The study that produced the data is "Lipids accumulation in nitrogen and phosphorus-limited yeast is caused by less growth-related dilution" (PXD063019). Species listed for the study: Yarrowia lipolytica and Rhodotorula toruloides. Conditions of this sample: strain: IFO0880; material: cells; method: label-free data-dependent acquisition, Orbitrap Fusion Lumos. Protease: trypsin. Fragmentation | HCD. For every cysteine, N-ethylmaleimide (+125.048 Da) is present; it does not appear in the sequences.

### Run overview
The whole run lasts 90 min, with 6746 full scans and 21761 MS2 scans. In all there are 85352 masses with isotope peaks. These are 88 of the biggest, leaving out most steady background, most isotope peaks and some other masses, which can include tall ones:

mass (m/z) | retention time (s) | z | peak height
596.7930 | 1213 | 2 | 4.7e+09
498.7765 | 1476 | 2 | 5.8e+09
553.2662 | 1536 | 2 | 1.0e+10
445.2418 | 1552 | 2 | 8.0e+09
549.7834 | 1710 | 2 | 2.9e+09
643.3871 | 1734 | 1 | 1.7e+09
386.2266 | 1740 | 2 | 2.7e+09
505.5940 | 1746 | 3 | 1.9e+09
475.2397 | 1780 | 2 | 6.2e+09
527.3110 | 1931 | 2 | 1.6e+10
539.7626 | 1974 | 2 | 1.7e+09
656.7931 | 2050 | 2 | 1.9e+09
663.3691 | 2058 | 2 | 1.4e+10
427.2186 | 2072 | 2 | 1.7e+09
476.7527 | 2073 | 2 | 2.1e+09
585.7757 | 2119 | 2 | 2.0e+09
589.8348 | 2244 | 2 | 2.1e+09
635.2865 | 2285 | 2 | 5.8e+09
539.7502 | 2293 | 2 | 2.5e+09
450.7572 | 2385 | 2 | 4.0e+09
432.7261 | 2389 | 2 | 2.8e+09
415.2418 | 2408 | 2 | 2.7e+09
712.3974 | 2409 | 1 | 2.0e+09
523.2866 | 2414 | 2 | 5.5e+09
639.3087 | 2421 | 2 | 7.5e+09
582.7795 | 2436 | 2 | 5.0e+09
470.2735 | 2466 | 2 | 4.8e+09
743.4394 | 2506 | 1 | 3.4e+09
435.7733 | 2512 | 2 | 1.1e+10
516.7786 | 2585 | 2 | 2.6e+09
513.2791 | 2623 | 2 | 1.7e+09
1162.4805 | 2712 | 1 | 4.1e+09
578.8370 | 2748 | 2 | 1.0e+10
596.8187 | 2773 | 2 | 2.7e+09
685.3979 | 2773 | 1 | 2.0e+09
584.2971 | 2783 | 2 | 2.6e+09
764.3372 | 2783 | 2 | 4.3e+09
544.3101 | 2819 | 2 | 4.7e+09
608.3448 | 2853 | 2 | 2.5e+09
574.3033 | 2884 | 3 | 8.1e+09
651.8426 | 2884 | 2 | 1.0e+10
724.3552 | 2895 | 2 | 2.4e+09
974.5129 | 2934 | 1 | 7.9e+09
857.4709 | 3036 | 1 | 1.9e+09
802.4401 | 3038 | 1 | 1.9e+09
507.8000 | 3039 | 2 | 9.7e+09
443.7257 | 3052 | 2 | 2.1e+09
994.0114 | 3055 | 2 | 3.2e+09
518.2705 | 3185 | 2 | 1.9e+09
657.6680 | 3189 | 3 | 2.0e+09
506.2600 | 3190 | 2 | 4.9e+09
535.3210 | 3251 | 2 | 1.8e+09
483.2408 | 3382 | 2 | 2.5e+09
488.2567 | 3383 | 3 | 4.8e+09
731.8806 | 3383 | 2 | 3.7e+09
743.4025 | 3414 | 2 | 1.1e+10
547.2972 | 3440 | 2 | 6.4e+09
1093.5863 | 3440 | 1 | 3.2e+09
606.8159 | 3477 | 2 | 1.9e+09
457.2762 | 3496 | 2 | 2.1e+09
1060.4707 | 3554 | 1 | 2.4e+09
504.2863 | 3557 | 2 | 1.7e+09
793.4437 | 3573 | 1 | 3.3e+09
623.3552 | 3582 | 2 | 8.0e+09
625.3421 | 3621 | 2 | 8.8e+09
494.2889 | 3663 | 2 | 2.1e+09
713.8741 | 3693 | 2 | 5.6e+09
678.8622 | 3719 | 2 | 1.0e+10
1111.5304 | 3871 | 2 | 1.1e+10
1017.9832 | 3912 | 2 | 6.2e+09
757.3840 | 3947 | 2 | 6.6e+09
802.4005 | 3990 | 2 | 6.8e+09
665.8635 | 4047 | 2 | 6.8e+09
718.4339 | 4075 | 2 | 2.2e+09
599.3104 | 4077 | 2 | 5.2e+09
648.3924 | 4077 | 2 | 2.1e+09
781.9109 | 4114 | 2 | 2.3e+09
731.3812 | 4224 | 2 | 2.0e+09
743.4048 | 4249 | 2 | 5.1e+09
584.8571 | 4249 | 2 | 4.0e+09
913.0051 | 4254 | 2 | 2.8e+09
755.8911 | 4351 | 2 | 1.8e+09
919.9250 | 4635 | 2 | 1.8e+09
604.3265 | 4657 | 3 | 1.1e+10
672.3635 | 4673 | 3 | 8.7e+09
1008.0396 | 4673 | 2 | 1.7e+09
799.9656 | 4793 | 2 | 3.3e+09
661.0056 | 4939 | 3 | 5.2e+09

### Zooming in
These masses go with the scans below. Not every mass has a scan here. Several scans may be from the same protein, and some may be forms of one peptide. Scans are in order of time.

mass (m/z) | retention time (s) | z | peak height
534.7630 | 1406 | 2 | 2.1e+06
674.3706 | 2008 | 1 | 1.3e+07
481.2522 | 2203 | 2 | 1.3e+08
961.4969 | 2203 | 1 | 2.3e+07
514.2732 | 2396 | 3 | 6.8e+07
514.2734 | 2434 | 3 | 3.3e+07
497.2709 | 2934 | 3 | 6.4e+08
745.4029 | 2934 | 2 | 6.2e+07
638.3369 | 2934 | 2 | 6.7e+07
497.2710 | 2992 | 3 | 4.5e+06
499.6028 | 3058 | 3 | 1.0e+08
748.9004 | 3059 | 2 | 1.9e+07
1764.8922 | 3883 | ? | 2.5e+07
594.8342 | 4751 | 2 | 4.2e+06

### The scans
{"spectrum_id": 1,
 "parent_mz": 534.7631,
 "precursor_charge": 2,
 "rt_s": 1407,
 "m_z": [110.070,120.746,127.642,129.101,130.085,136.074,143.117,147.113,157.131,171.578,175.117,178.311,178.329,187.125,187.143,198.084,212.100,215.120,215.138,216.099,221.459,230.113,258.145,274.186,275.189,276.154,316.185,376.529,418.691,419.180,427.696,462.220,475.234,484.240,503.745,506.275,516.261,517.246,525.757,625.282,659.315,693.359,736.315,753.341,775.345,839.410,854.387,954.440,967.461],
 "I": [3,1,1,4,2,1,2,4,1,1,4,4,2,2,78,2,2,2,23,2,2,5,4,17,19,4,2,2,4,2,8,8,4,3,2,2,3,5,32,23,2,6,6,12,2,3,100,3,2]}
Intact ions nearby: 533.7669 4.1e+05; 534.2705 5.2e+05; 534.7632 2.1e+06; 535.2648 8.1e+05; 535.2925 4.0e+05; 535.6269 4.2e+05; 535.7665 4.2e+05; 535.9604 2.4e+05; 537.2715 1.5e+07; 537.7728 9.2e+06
Ions assigned:
129.101: y1-H2O
130.085: y1-NH3
136.074: Y immonium
147.113: y1
187.143: a2
215.138: b2
230.113: int. TQ
258.145: y2-H2O
276.154: y2
316.185: b3
418.691: y7-H2O++
419.180: y7-NH3++
427.696: y7++
462.220: y4
475.234: y8-H2O++
484.240: y8++
525.757: p-H2O++
625.282: y5
736.315: y6-NH3
753.341: y6
854.387: y7
967.461: y8
Hits:
  TLTQYGEEK, secure
Source protein: Imidazole glycerol phosphate synthase hisHF (FGENESH: predicted gene_1.639, A0A0K3C7J2)

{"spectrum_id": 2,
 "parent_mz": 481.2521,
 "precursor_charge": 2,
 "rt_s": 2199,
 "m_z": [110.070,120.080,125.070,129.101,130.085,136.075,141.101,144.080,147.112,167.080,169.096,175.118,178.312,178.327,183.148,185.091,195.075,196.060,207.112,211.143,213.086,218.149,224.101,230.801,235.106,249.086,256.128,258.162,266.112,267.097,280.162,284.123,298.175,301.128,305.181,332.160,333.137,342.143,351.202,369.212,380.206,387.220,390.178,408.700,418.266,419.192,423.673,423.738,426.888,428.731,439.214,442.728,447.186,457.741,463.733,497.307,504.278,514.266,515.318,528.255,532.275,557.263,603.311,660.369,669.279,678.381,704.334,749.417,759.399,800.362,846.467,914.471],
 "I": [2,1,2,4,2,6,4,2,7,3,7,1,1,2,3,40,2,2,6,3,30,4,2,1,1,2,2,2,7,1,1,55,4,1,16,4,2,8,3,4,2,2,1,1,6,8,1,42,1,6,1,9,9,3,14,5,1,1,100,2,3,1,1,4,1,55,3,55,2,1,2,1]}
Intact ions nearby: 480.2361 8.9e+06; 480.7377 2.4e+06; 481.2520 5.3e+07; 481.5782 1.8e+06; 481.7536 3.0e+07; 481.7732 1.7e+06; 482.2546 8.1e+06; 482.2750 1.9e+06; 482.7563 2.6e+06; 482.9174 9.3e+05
Ions assigned:
129.101: y1-H2O
130.085: y1-NH3
136.075: Y immonium
141.101: int. PA-CO
147.112: y1
169.096: int. PA
183.148: int. PL-CO
185.091: a2
195.075: b2-H2O
207.112: int. AY-CO
211.143: int. PL
213.086: b2
218.149: y2
235.106: int. AY
256.128: a3
258.162: y5++
266.112: b3-H2O
280.162: int. PLS-H2O
284.123: b3
298.175: int. PLS
305.181: y3
332.160: int. PAY
369.212: int. PLSA
418.266: y4
419.192: a4
423.738: y8++
447.186: b4
497.307: y5-H2O
515.318: y5
660.369: y6-H2O
678.381: y6
749.417: y7
846.467: y8
Hits:
  DPAYPLSAK, secure
Source protein: FACT complex subunit (RHTO0S_18e02564g, A0A061BF29)
Likely interfering peptide: YHAGVPIFHEGSK (3+, m/z 481.24): b2 301.128, b5 528.255, y5 557.263, y6 704.334, y8 914.471

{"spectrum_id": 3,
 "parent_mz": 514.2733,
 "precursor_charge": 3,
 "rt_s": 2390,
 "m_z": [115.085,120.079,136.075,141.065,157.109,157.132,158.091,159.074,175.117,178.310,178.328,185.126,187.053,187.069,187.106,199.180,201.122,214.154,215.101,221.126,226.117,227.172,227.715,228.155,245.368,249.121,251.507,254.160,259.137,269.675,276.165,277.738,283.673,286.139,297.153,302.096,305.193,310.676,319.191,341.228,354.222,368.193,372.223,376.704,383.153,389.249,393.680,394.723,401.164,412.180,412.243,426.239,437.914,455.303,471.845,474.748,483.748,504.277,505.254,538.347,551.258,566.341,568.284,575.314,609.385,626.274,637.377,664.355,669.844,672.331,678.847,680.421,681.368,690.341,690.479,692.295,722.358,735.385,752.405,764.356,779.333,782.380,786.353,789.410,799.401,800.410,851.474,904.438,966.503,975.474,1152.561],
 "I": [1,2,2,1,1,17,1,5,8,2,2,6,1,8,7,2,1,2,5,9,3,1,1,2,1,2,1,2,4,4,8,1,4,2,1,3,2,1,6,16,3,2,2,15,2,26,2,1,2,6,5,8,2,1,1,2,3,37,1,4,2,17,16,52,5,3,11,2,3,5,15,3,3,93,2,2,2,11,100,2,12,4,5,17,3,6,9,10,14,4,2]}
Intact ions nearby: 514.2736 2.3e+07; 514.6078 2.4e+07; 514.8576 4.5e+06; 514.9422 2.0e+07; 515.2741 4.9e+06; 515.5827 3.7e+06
Ions assigned:
157.109: y1-H2O
157.132: a2
158.091: y1-NH3
159.074: int. AD-CO
175.117: y1
185.126: b2
187.069: int. AD
187.106: int. DV-CO
215.101: int. DV
226.117: int. PQ
254.160: int. RP
259.137: y2-NH3
276.165: y2
283.673: b5++
286.139: int. ADV
297.153: int. PQA
302.096: int. DAD
310.676: b6-NH3++
319.191: b6++
341.228: b3
368.193: b7-NH3++
372.223: y3-NH3
376.704: b7++
389.249: y3
401.164: int. ADVD
412.180: int. PQAD
426.239: b8++
474.748: b9-H2O++
483.748: b9++
504.277: y4
538.347: a5
566.341: b5
575.314: y5
609.385: a6
626.274: int. PQADVD
637.377: b6
669.844: y12-H2O++
672.331: y6-H2O
678.847: y12++
690.341: y6
735.385: y13++
752.405: b7
789.410: y7
851.474: b8
904.438: y8
966.503: b9
975.474: y9
1152.561: b11
Hits:
  ALRPQADVDADLTR, secure
Source protein: Imidazole glycerol phosphate synthase hisHF (FGENESH: predicted gene_1.639, A0A0K3C7J2)

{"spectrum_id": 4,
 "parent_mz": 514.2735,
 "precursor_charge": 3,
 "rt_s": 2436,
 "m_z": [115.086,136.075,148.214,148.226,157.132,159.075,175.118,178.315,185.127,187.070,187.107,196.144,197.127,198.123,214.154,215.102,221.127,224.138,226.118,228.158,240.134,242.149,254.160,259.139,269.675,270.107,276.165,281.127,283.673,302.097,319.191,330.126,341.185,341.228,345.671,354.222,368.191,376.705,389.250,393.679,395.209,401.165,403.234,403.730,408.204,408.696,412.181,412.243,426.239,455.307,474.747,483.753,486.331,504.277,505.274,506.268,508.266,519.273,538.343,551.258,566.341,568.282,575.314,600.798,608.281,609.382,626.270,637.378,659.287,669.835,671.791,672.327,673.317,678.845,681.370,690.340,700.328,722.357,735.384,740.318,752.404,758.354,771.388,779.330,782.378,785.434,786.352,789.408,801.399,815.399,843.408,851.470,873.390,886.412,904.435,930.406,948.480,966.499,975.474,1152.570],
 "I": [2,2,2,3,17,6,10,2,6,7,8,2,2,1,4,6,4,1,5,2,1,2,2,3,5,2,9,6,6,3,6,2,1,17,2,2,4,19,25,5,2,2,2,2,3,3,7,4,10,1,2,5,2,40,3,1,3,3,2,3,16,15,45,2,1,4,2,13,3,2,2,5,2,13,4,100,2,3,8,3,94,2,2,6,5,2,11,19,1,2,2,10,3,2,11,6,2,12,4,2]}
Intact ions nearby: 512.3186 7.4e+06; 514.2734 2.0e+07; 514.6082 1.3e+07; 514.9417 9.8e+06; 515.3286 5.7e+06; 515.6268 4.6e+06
The same precursor as scan 3. Shared peaks include scan 3's y4, y5, y6, y7, y8, y9, y12++ and y13++.
Ions assigned:
157.132: a2
159.075: int. AD-CO
175.118: y1
185.127: b2
187.070: int. AD
187.107: int. DV-CO
198.123: int. PQ-CO
215.102: int. DV
226.118: int. PQ
254.160: int. RP
259.139: y2-NH3
276.165: y2
283.673: b5++
302.097: int. DAD
319.191: b6++
330.126: int. DVD
341.228: b3
345.671: y6++
368.191: b7-NH3++
376.705: b7++
389.250: y3
395.209: y7++
401.165: int. ADVD
412.181: int. PQAD
426.239: b8++
474.747: b9-H2O++
483.753: b9++
504.277: y4
508.266: p-H2O+++
519.273: b10++
538.343: a5
566.341: b5
575.314: y5
600.798: y11++
609.382: a6
637.378: b6
669.835: y12-H2O++
672.327: y6-H2O
673.317: y6-NH3
678.845: y12++
690.340: y6
735.384: y13++
752.404: b7
789.408: y7
851.470: b8
904.435: y8
948.480: b9-H2O
966.499: b9
975.474: y9
1152.570: b11
Hits:
  ALRPQADVDADLTR, secure
Source protein: Imidazole glycerol phosphate synthase hisHF (FGENESH: predicted gene_1.639, A0A0K3C7J2)

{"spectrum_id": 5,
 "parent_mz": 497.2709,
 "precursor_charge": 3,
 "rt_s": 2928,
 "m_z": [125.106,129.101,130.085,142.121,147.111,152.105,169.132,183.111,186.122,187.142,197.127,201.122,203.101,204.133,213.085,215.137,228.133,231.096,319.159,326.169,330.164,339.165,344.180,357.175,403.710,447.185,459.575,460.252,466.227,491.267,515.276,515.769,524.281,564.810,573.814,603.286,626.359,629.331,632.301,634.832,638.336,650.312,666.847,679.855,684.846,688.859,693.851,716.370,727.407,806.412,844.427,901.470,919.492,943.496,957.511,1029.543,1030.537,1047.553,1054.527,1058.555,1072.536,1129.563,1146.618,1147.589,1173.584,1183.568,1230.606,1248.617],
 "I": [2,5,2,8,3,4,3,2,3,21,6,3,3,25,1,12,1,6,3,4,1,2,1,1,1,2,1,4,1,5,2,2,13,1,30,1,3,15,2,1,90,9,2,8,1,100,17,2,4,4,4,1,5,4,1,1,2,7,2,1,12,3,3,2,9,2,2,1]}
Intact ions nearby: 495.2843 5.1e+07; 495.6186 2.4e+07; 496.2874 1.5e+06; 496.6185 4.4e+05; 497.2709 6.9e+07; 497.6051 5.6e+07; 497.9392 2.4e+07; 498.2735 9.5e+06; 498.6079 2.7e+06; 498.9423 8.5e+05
Ions assigned:
129.101: y1-H2O
130.085: y1-NH3
147.111: y1
186.122: y2-H2O
187.142: a2
197.127: b2-H2O
203.101: int. TE-CO
204.133: y2
213.085: int. TE-H2O
215.137: b2
228.133: int. VQ
231.096: int. TE
319.159: y3
326.169: b3-H2O
330.164: int. TEV
339.165: int. EVQ-H2O
344.180: b3
357.175: int. EVQ
403.710: y7++
447.185: int. PSFD
459.575: y12+++
460.252: y8++
466.227: y4
491.267: p-H2O+++
515.276: y9-H2O++
515.769: y9-NH3++
524.281: y9++
564.810: y10-H2O++
573.814: y10++
629.331: y11-H2O++
632.301: y6-H2O
634.832: b11-H2O++
638.336: y11++
650.312: y6
679.855: y12-H2O++
688.859: y12++
806.412: y7
919.492: y8
1029.543: y9-H2O
1047.553: y9
1146.618: y10
Hits:
  LTEVQLRPSFDGK, secure
Source protein: FACT complex subunit (RHTO0S_18e02564g, A0A061BF29)

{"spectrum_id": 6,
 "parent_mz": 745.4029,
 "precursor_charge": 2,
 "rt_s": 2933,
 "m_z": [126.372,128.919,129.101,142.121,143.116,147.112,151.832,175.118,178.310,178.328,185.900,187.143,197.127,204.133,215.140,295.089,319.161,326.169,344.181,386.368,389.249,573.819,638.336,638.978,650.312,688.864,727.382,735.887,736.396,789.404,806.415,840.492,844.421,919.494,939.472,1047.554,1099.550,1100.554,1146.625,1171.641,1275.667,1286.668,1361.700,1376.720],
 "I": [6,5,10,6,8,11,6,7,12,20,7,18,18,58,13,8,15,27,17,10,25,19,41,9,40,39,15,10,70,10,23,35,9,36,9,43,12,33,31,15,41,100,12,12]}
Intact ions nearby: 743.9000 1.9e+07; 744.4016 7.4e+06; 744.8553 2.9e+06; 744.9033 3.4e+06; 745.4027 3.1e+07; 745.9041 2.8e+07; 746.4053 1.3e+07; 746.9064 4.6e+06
The same neutral mass as scan 5, at another charge and at about the same time. Shared peaks include scan 5's y6, y7, y8, y9, y10, y10++, y11++ and y12++.
Ions assigned:
129.101: y1-H2O
147.112: y1
187.143: a2
197.127: b2-H2O
204.133: y2
215.140: b2
319.161: y3
326.169: b3-H2O
344.181: b3
573.819: y10++
638.336: y11++
650.312: y6
688.864: y12++
736.396: p-H2O++
806.415: y7
840.492: b7
919.494: y8
1047.554: y9
1146.625: y10
1171.641: b10
1275.667: y11
1286.668: b11
1376.720: y12
Hits:
  LTEVQLRPSFDGK, secure
Source protein: FACT complex subunit (RHTO0S_18e02564g, A0A061BF29)

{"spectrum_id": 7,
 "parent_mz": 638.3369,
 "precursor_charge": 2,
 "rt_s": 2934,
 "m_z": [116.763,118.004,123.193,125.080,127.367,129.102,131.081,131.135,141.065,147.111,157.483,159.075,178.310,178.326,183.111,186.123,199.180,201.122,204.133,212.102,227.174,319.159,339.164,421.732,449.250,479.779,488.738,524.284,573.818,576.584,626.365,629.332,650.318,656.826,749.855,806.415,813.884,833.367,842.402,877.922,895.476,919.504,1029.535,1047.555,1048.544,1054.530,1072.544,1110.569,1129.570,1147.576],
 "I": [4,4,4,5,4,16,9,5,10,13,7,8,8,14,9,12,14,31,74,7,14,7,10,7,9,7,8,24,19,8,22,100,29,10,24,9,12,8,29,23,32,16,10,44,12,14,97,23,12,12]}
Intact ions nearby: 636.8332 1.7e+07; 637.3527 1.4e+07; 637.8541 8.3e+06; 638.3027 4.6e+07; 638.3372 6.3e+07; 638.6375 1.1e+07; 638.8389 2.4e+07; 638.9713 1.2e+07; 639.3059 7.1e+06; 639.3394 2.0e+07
Against scan 5, the neutral mass is about 214.13 Da lighter. The two peak together, so the shorter may have broken off the longer in the ion source. The peaks in common include that scan's y2, y3, y6, y7, y8, y9, y9++ and y10++.
Ions assigned:
129.102: y1-H2O
147.111: y1
186.123: y2-H2O
201.122: a2
204.133: y2
319.159: y3
339.164: b3-H2O
524.284: y9++
573.818: y10++
626.365: b5
629.332: p-H2O++
650.318: y6
806.415: y7
919.504: y8
1029.535: y9-H2O
1047.555: y9
1054.530: b9-H2O
1072.544: b9
1129.570: b10
Hits:
  EVQLRPSFDGK, secure
Source protein: FACT complex subunit (RHTO0S_18e02564g, A0A061BF29)

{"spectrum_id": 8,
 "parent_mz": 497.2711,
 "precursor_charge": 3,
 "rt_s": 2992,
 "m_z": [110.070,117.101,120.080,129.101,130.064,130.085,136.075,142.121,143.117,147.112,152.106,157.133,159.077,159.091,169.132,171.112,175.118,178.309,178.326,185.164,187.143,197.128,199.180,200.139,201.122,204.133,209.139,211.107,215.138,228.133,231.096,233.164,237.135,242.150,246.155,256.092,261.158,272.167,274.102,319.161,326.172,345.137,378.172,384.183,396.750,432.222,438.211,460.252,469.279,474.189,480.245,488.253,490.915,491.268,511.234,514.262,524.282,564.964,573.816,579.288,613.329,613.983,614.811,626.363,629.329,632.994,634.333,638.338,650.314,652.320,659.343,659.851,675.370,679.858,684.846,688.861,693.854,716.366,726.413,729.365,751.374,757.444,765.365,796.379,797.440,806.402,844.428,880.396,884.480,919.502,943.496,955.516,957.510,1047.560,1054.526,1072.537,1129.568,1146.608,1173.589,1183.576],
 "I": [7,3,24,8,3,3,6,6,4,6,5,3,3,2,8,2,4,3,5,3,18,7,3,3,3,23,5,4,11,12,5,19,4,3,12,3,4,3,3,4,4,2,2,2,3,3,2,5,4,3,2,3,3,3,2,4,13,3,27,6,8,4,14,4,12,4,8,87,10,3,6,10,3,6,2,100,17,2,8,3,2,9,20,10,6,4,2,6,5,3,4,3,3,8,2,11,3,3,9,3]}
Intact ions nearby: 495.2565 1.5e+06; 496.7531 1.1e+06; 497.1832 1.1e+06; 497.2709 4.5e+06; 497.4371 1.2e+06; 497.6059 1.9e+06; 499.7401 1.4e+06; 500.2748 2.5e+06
Same neutral mass as scan 6, at another charge. Recurring here: that scan's y6, y7, y8, y9, y10, y10++, y11++ and y12++.
Ions assigned:
120.080: F immonium
129.101: y1-H2O
130.085: y1-NH3
147.112: y1
187.143: a2
197.128: b2-H2O
200.139: int. VQ-CO
204.133: y2
215.138: b2
228.133: int. VQ
231.096: int. TE
242.150: int. QL
319.161: y3
326.172: b3-H2O
460.252: y8++
469.279: b8++
491.268: p-H2O+++
524.282: y9++
573.816: y10++
629.329: y11-H2O++
638.338: y11++
650.314: y6
679.858: y12-H2O++
688.861: y12++
806.402: y7
919.502: y8
1047.560: y9
1146.608: y10
Hits:
  LTEVQLRPSFDGK, secure
Source protein: FACT complex subunit (RHTO0S_18e02564g, A0A061BF29)

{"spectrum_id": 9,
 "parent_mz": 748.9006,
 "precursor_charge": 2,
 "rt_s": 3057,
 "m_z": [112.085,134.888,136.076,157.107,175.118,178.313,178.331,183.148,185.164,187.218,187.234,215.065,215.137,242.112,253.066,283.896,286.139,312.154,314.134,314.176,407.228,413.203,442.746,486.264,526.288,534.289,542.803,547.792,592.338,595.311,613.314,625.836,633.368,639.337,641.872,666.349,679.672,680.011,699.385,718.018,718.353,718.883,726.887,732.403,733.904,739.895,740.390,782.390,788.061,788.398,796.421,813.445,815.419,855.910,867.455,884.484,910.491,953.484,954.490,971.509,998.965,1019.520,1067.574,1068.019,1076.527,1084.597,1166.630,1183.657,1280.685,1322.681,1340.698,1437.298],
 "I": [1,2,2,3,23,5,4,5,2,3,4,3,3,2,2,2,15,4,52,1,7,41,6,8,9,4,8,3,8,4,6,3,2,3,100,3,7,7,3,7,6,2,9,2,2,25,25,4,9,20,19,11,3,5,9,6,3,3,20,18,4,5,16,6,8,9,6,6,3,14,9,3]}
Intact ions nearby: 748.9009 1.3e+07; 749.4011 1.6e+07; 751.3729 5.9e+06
Ions assigned:
157.107: y1-H2O
175.118: y1
215.065: b2
286.139: a3
314.134: b3
407.228: y6++
413.203: b4
442.746: y7++
486.264: y8++
526.288: b5
534.289: y9-NH3++
542.803: y9++
592.338: y10++
595.311: b6-H2O
613.314: b6
639.337: int. PTFHR
641.872: y11++
666.349: b7-H2O
699.385: y12++
739.895: p-H2O++
740.390: p-NH3++
796.421: y6-NH3
813.445: y6
867.455: y7-NH3
884.484: y7
954.490: y8-NH3
971.509: y8
1067.574: y9-NH3
1084.597: y9
1166.630: y10-NH3
1183.657: y10
1322.681: b12
Hits:
  (+42.01)-GDVVISAPTFHRR, secure
Source protein: FACT complex subunit (RHTO0S_18e02564g, A0A061BF29)

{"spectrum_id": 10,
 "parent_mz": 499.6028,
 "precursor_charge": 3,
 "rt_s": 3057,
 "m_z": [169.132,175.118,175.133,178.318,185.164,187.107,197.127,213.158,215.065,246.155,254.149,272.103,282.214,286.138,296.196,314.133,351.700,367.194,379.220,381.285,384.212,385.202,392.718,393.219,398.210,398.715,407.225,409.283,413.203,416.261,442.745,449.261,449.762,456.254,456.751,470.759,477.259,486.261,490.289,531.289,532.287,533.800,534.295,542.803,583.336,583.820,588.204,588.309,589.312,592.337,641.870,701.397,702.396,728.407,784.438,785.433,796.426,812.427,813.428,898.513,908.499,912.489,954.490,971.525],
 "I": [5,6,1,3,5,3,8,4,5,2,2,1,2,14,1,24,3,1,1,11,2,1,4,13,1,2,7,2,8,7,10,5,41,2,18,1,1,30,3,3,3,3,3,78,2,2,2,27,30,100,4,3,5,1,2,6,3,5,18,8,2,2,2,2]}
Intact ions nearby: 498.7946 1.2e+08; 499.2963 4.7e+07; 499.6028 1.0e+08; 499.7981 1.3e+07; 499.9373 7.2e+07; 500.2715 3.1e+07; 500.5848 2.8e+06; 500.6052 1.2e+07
Same neutral mass as scan 9, at another charge and at about the same time. Recurring here: that scan's b4, y1, y6++, y7++, y8++, y9++, y10++ and y11++.
Ions assigned:
175.118: y1
185.164: int. VI-CO
213.158: int. VI
215.065: b2
286.138: a3
314.133: b3
398.715: y6-NH3++
407.225: y6++
413.203: b4
442.745: y7++
477.259: y8-H2O++
486.261: y8++
533.800: y9-H2O++
534.295: y9-NH3++
542.803: y9++
583.336: y10-H2O++
583.820: y10-NH3++
592.337: y10++
641.870: y11++
796.426: y6-NH3
954.490: y8-NH3
Hits:
  (+42.01)-GDVVISAPTFHRR, secure
Source protein: FACT complex subunit (RHTO0S_18e02564g, A0A061BF29)

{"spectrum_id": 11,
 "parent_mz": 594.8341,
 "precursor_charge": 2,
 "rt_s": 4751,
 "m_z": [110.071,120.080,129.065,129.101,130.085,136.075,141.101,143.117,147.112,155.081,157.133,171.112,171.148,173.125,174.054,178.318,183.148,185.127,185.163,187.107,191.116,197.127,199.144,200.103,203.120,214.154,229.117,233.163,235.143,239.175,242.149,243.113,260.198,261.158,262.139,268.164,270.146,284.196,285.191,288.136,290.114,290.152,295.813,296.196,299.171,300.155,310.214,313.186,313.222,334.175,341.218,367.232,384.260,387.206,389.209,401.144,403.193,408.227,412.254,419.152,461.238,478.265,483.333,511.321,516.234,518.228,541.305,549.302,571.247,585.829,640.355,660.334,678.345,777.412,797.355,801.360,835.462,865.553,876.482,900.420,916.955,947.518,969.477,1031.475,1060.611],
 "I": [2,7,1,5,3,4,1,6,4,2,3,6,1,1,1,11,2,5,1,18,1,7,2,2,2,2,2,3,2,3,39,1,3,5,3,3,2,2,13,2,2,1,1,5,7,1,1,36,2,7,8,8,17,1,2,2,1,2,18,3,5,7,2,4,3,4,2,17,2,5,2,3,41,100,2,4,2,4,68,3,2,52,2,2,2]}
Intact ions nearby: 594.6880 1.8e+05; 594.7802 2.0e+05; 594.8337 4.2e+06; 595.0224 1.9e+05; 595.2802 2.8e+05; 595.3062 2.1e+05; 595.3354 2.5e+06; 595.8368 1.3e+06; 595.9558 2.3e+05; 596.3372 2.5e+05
Ions assigned:
129.065: b2
129.101: y1-H2O
130.085: y1-NH3
143.117: int. GL-CO
147.112: y1
157.133: int. LA-CO
171.112: int. GL
171.148: int. VV-CO
185.127: int. LA
199.144: int. VV
214.154: a3
229.117: int. VE
242.149: b3
260.198: y2
284.196: int. LAV
285.191: a4
290.114: int. AW(+31.99)
300.155: int. VEA
313.186: b4
341.218: int. GLAV
384.260: a5
389.209: y6++
401.144: int. EAW(+31.99)-H2O
403.193: int. AW(+31.99)L
412.254: b5
419.152: int. EAW(+31.99)
461.238: y3-NH3
478.265: y3
511.321: b6
549.302: y4
585.829: p-H2O++
660.334: y5-H2O
678.345: y5
777.412: y6
876.482: y7
947.518: y8
1060.611: y9
Hits:
  AGLAVVEAW(+31.99)LK, probable
Source protein: Imidazole glycerol phosphate synthase hisHF (FGENESH: predicted gene_1.639, A0A0K3C7J2)

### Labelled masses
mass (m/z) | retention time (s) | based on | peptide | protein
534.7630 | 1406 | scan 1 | TLTQYGEEK | Imidazole glycerol phosphate synthase hisHF (A0A0K3C7J2)
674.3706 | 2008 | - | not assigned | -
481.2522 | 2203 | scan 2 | DPAYPLSAK | FACT complex subunit (A0A061BF29)
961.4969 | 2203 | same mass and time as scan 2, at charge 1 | DPAYPLSAK | FACT complex subunit (A0A061BF29)
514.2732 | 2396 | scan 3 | ALRPQADVDADLTR | Imidazole glycerol phosphate synthase hisHF (A0A0K3C7J2)
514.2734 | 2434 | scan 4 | ALRPQADVDADLTR | Imidazole glycerol phosphate synthase hisHF (A0A0K3C7J2)
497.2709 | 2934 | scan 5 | LTEVQLRPSFDGK | FACT complex subunit (A0A061BF29)
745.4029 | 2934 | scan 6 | LTEVQLRPSFDGK | FACT complex subunit (A0A061BF29)
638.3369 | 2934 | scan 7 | EVQLRPSFDGK | FACT complex subunit (A0A061BF29)
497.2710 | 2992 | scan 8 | LTEVQLRPSFDGK | FACT complex subunit (A0A061BF29)
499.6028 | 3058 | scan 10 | (+42.01)-GDVVISAPTFHRR | FACT complex subunit (A0A061BF29)
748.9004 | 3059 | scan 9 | (+42.01)-GDVVISAPTFHRR | FACT complex subunit (A0A061BF29)
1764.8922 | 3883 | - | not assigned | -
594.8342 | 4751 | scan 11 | AGLAVVEAW(+31.99)LK | Imidazole glycerol phosphate synthase hisHF (A0A0K3C7J2)

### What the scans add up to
- Scans 1, 3, 4 and 11: 3 peptides of Imidazole glycerol phosphate synthase hisHF (FGENESH: predicted gene_1.639, A0A0K3C7J2). These scans cover residues 167-175, 198-208 and 224-237 of its 620 residues.
- Scans 2, 5, 6, 7, 8, 9 and 10: 4 peptides of FACT complex subunit (RHTO0S_18e02564g, A0A061BF29). These scans cover residues 2-14, 367-375 and 659-671 of its 1025 residues.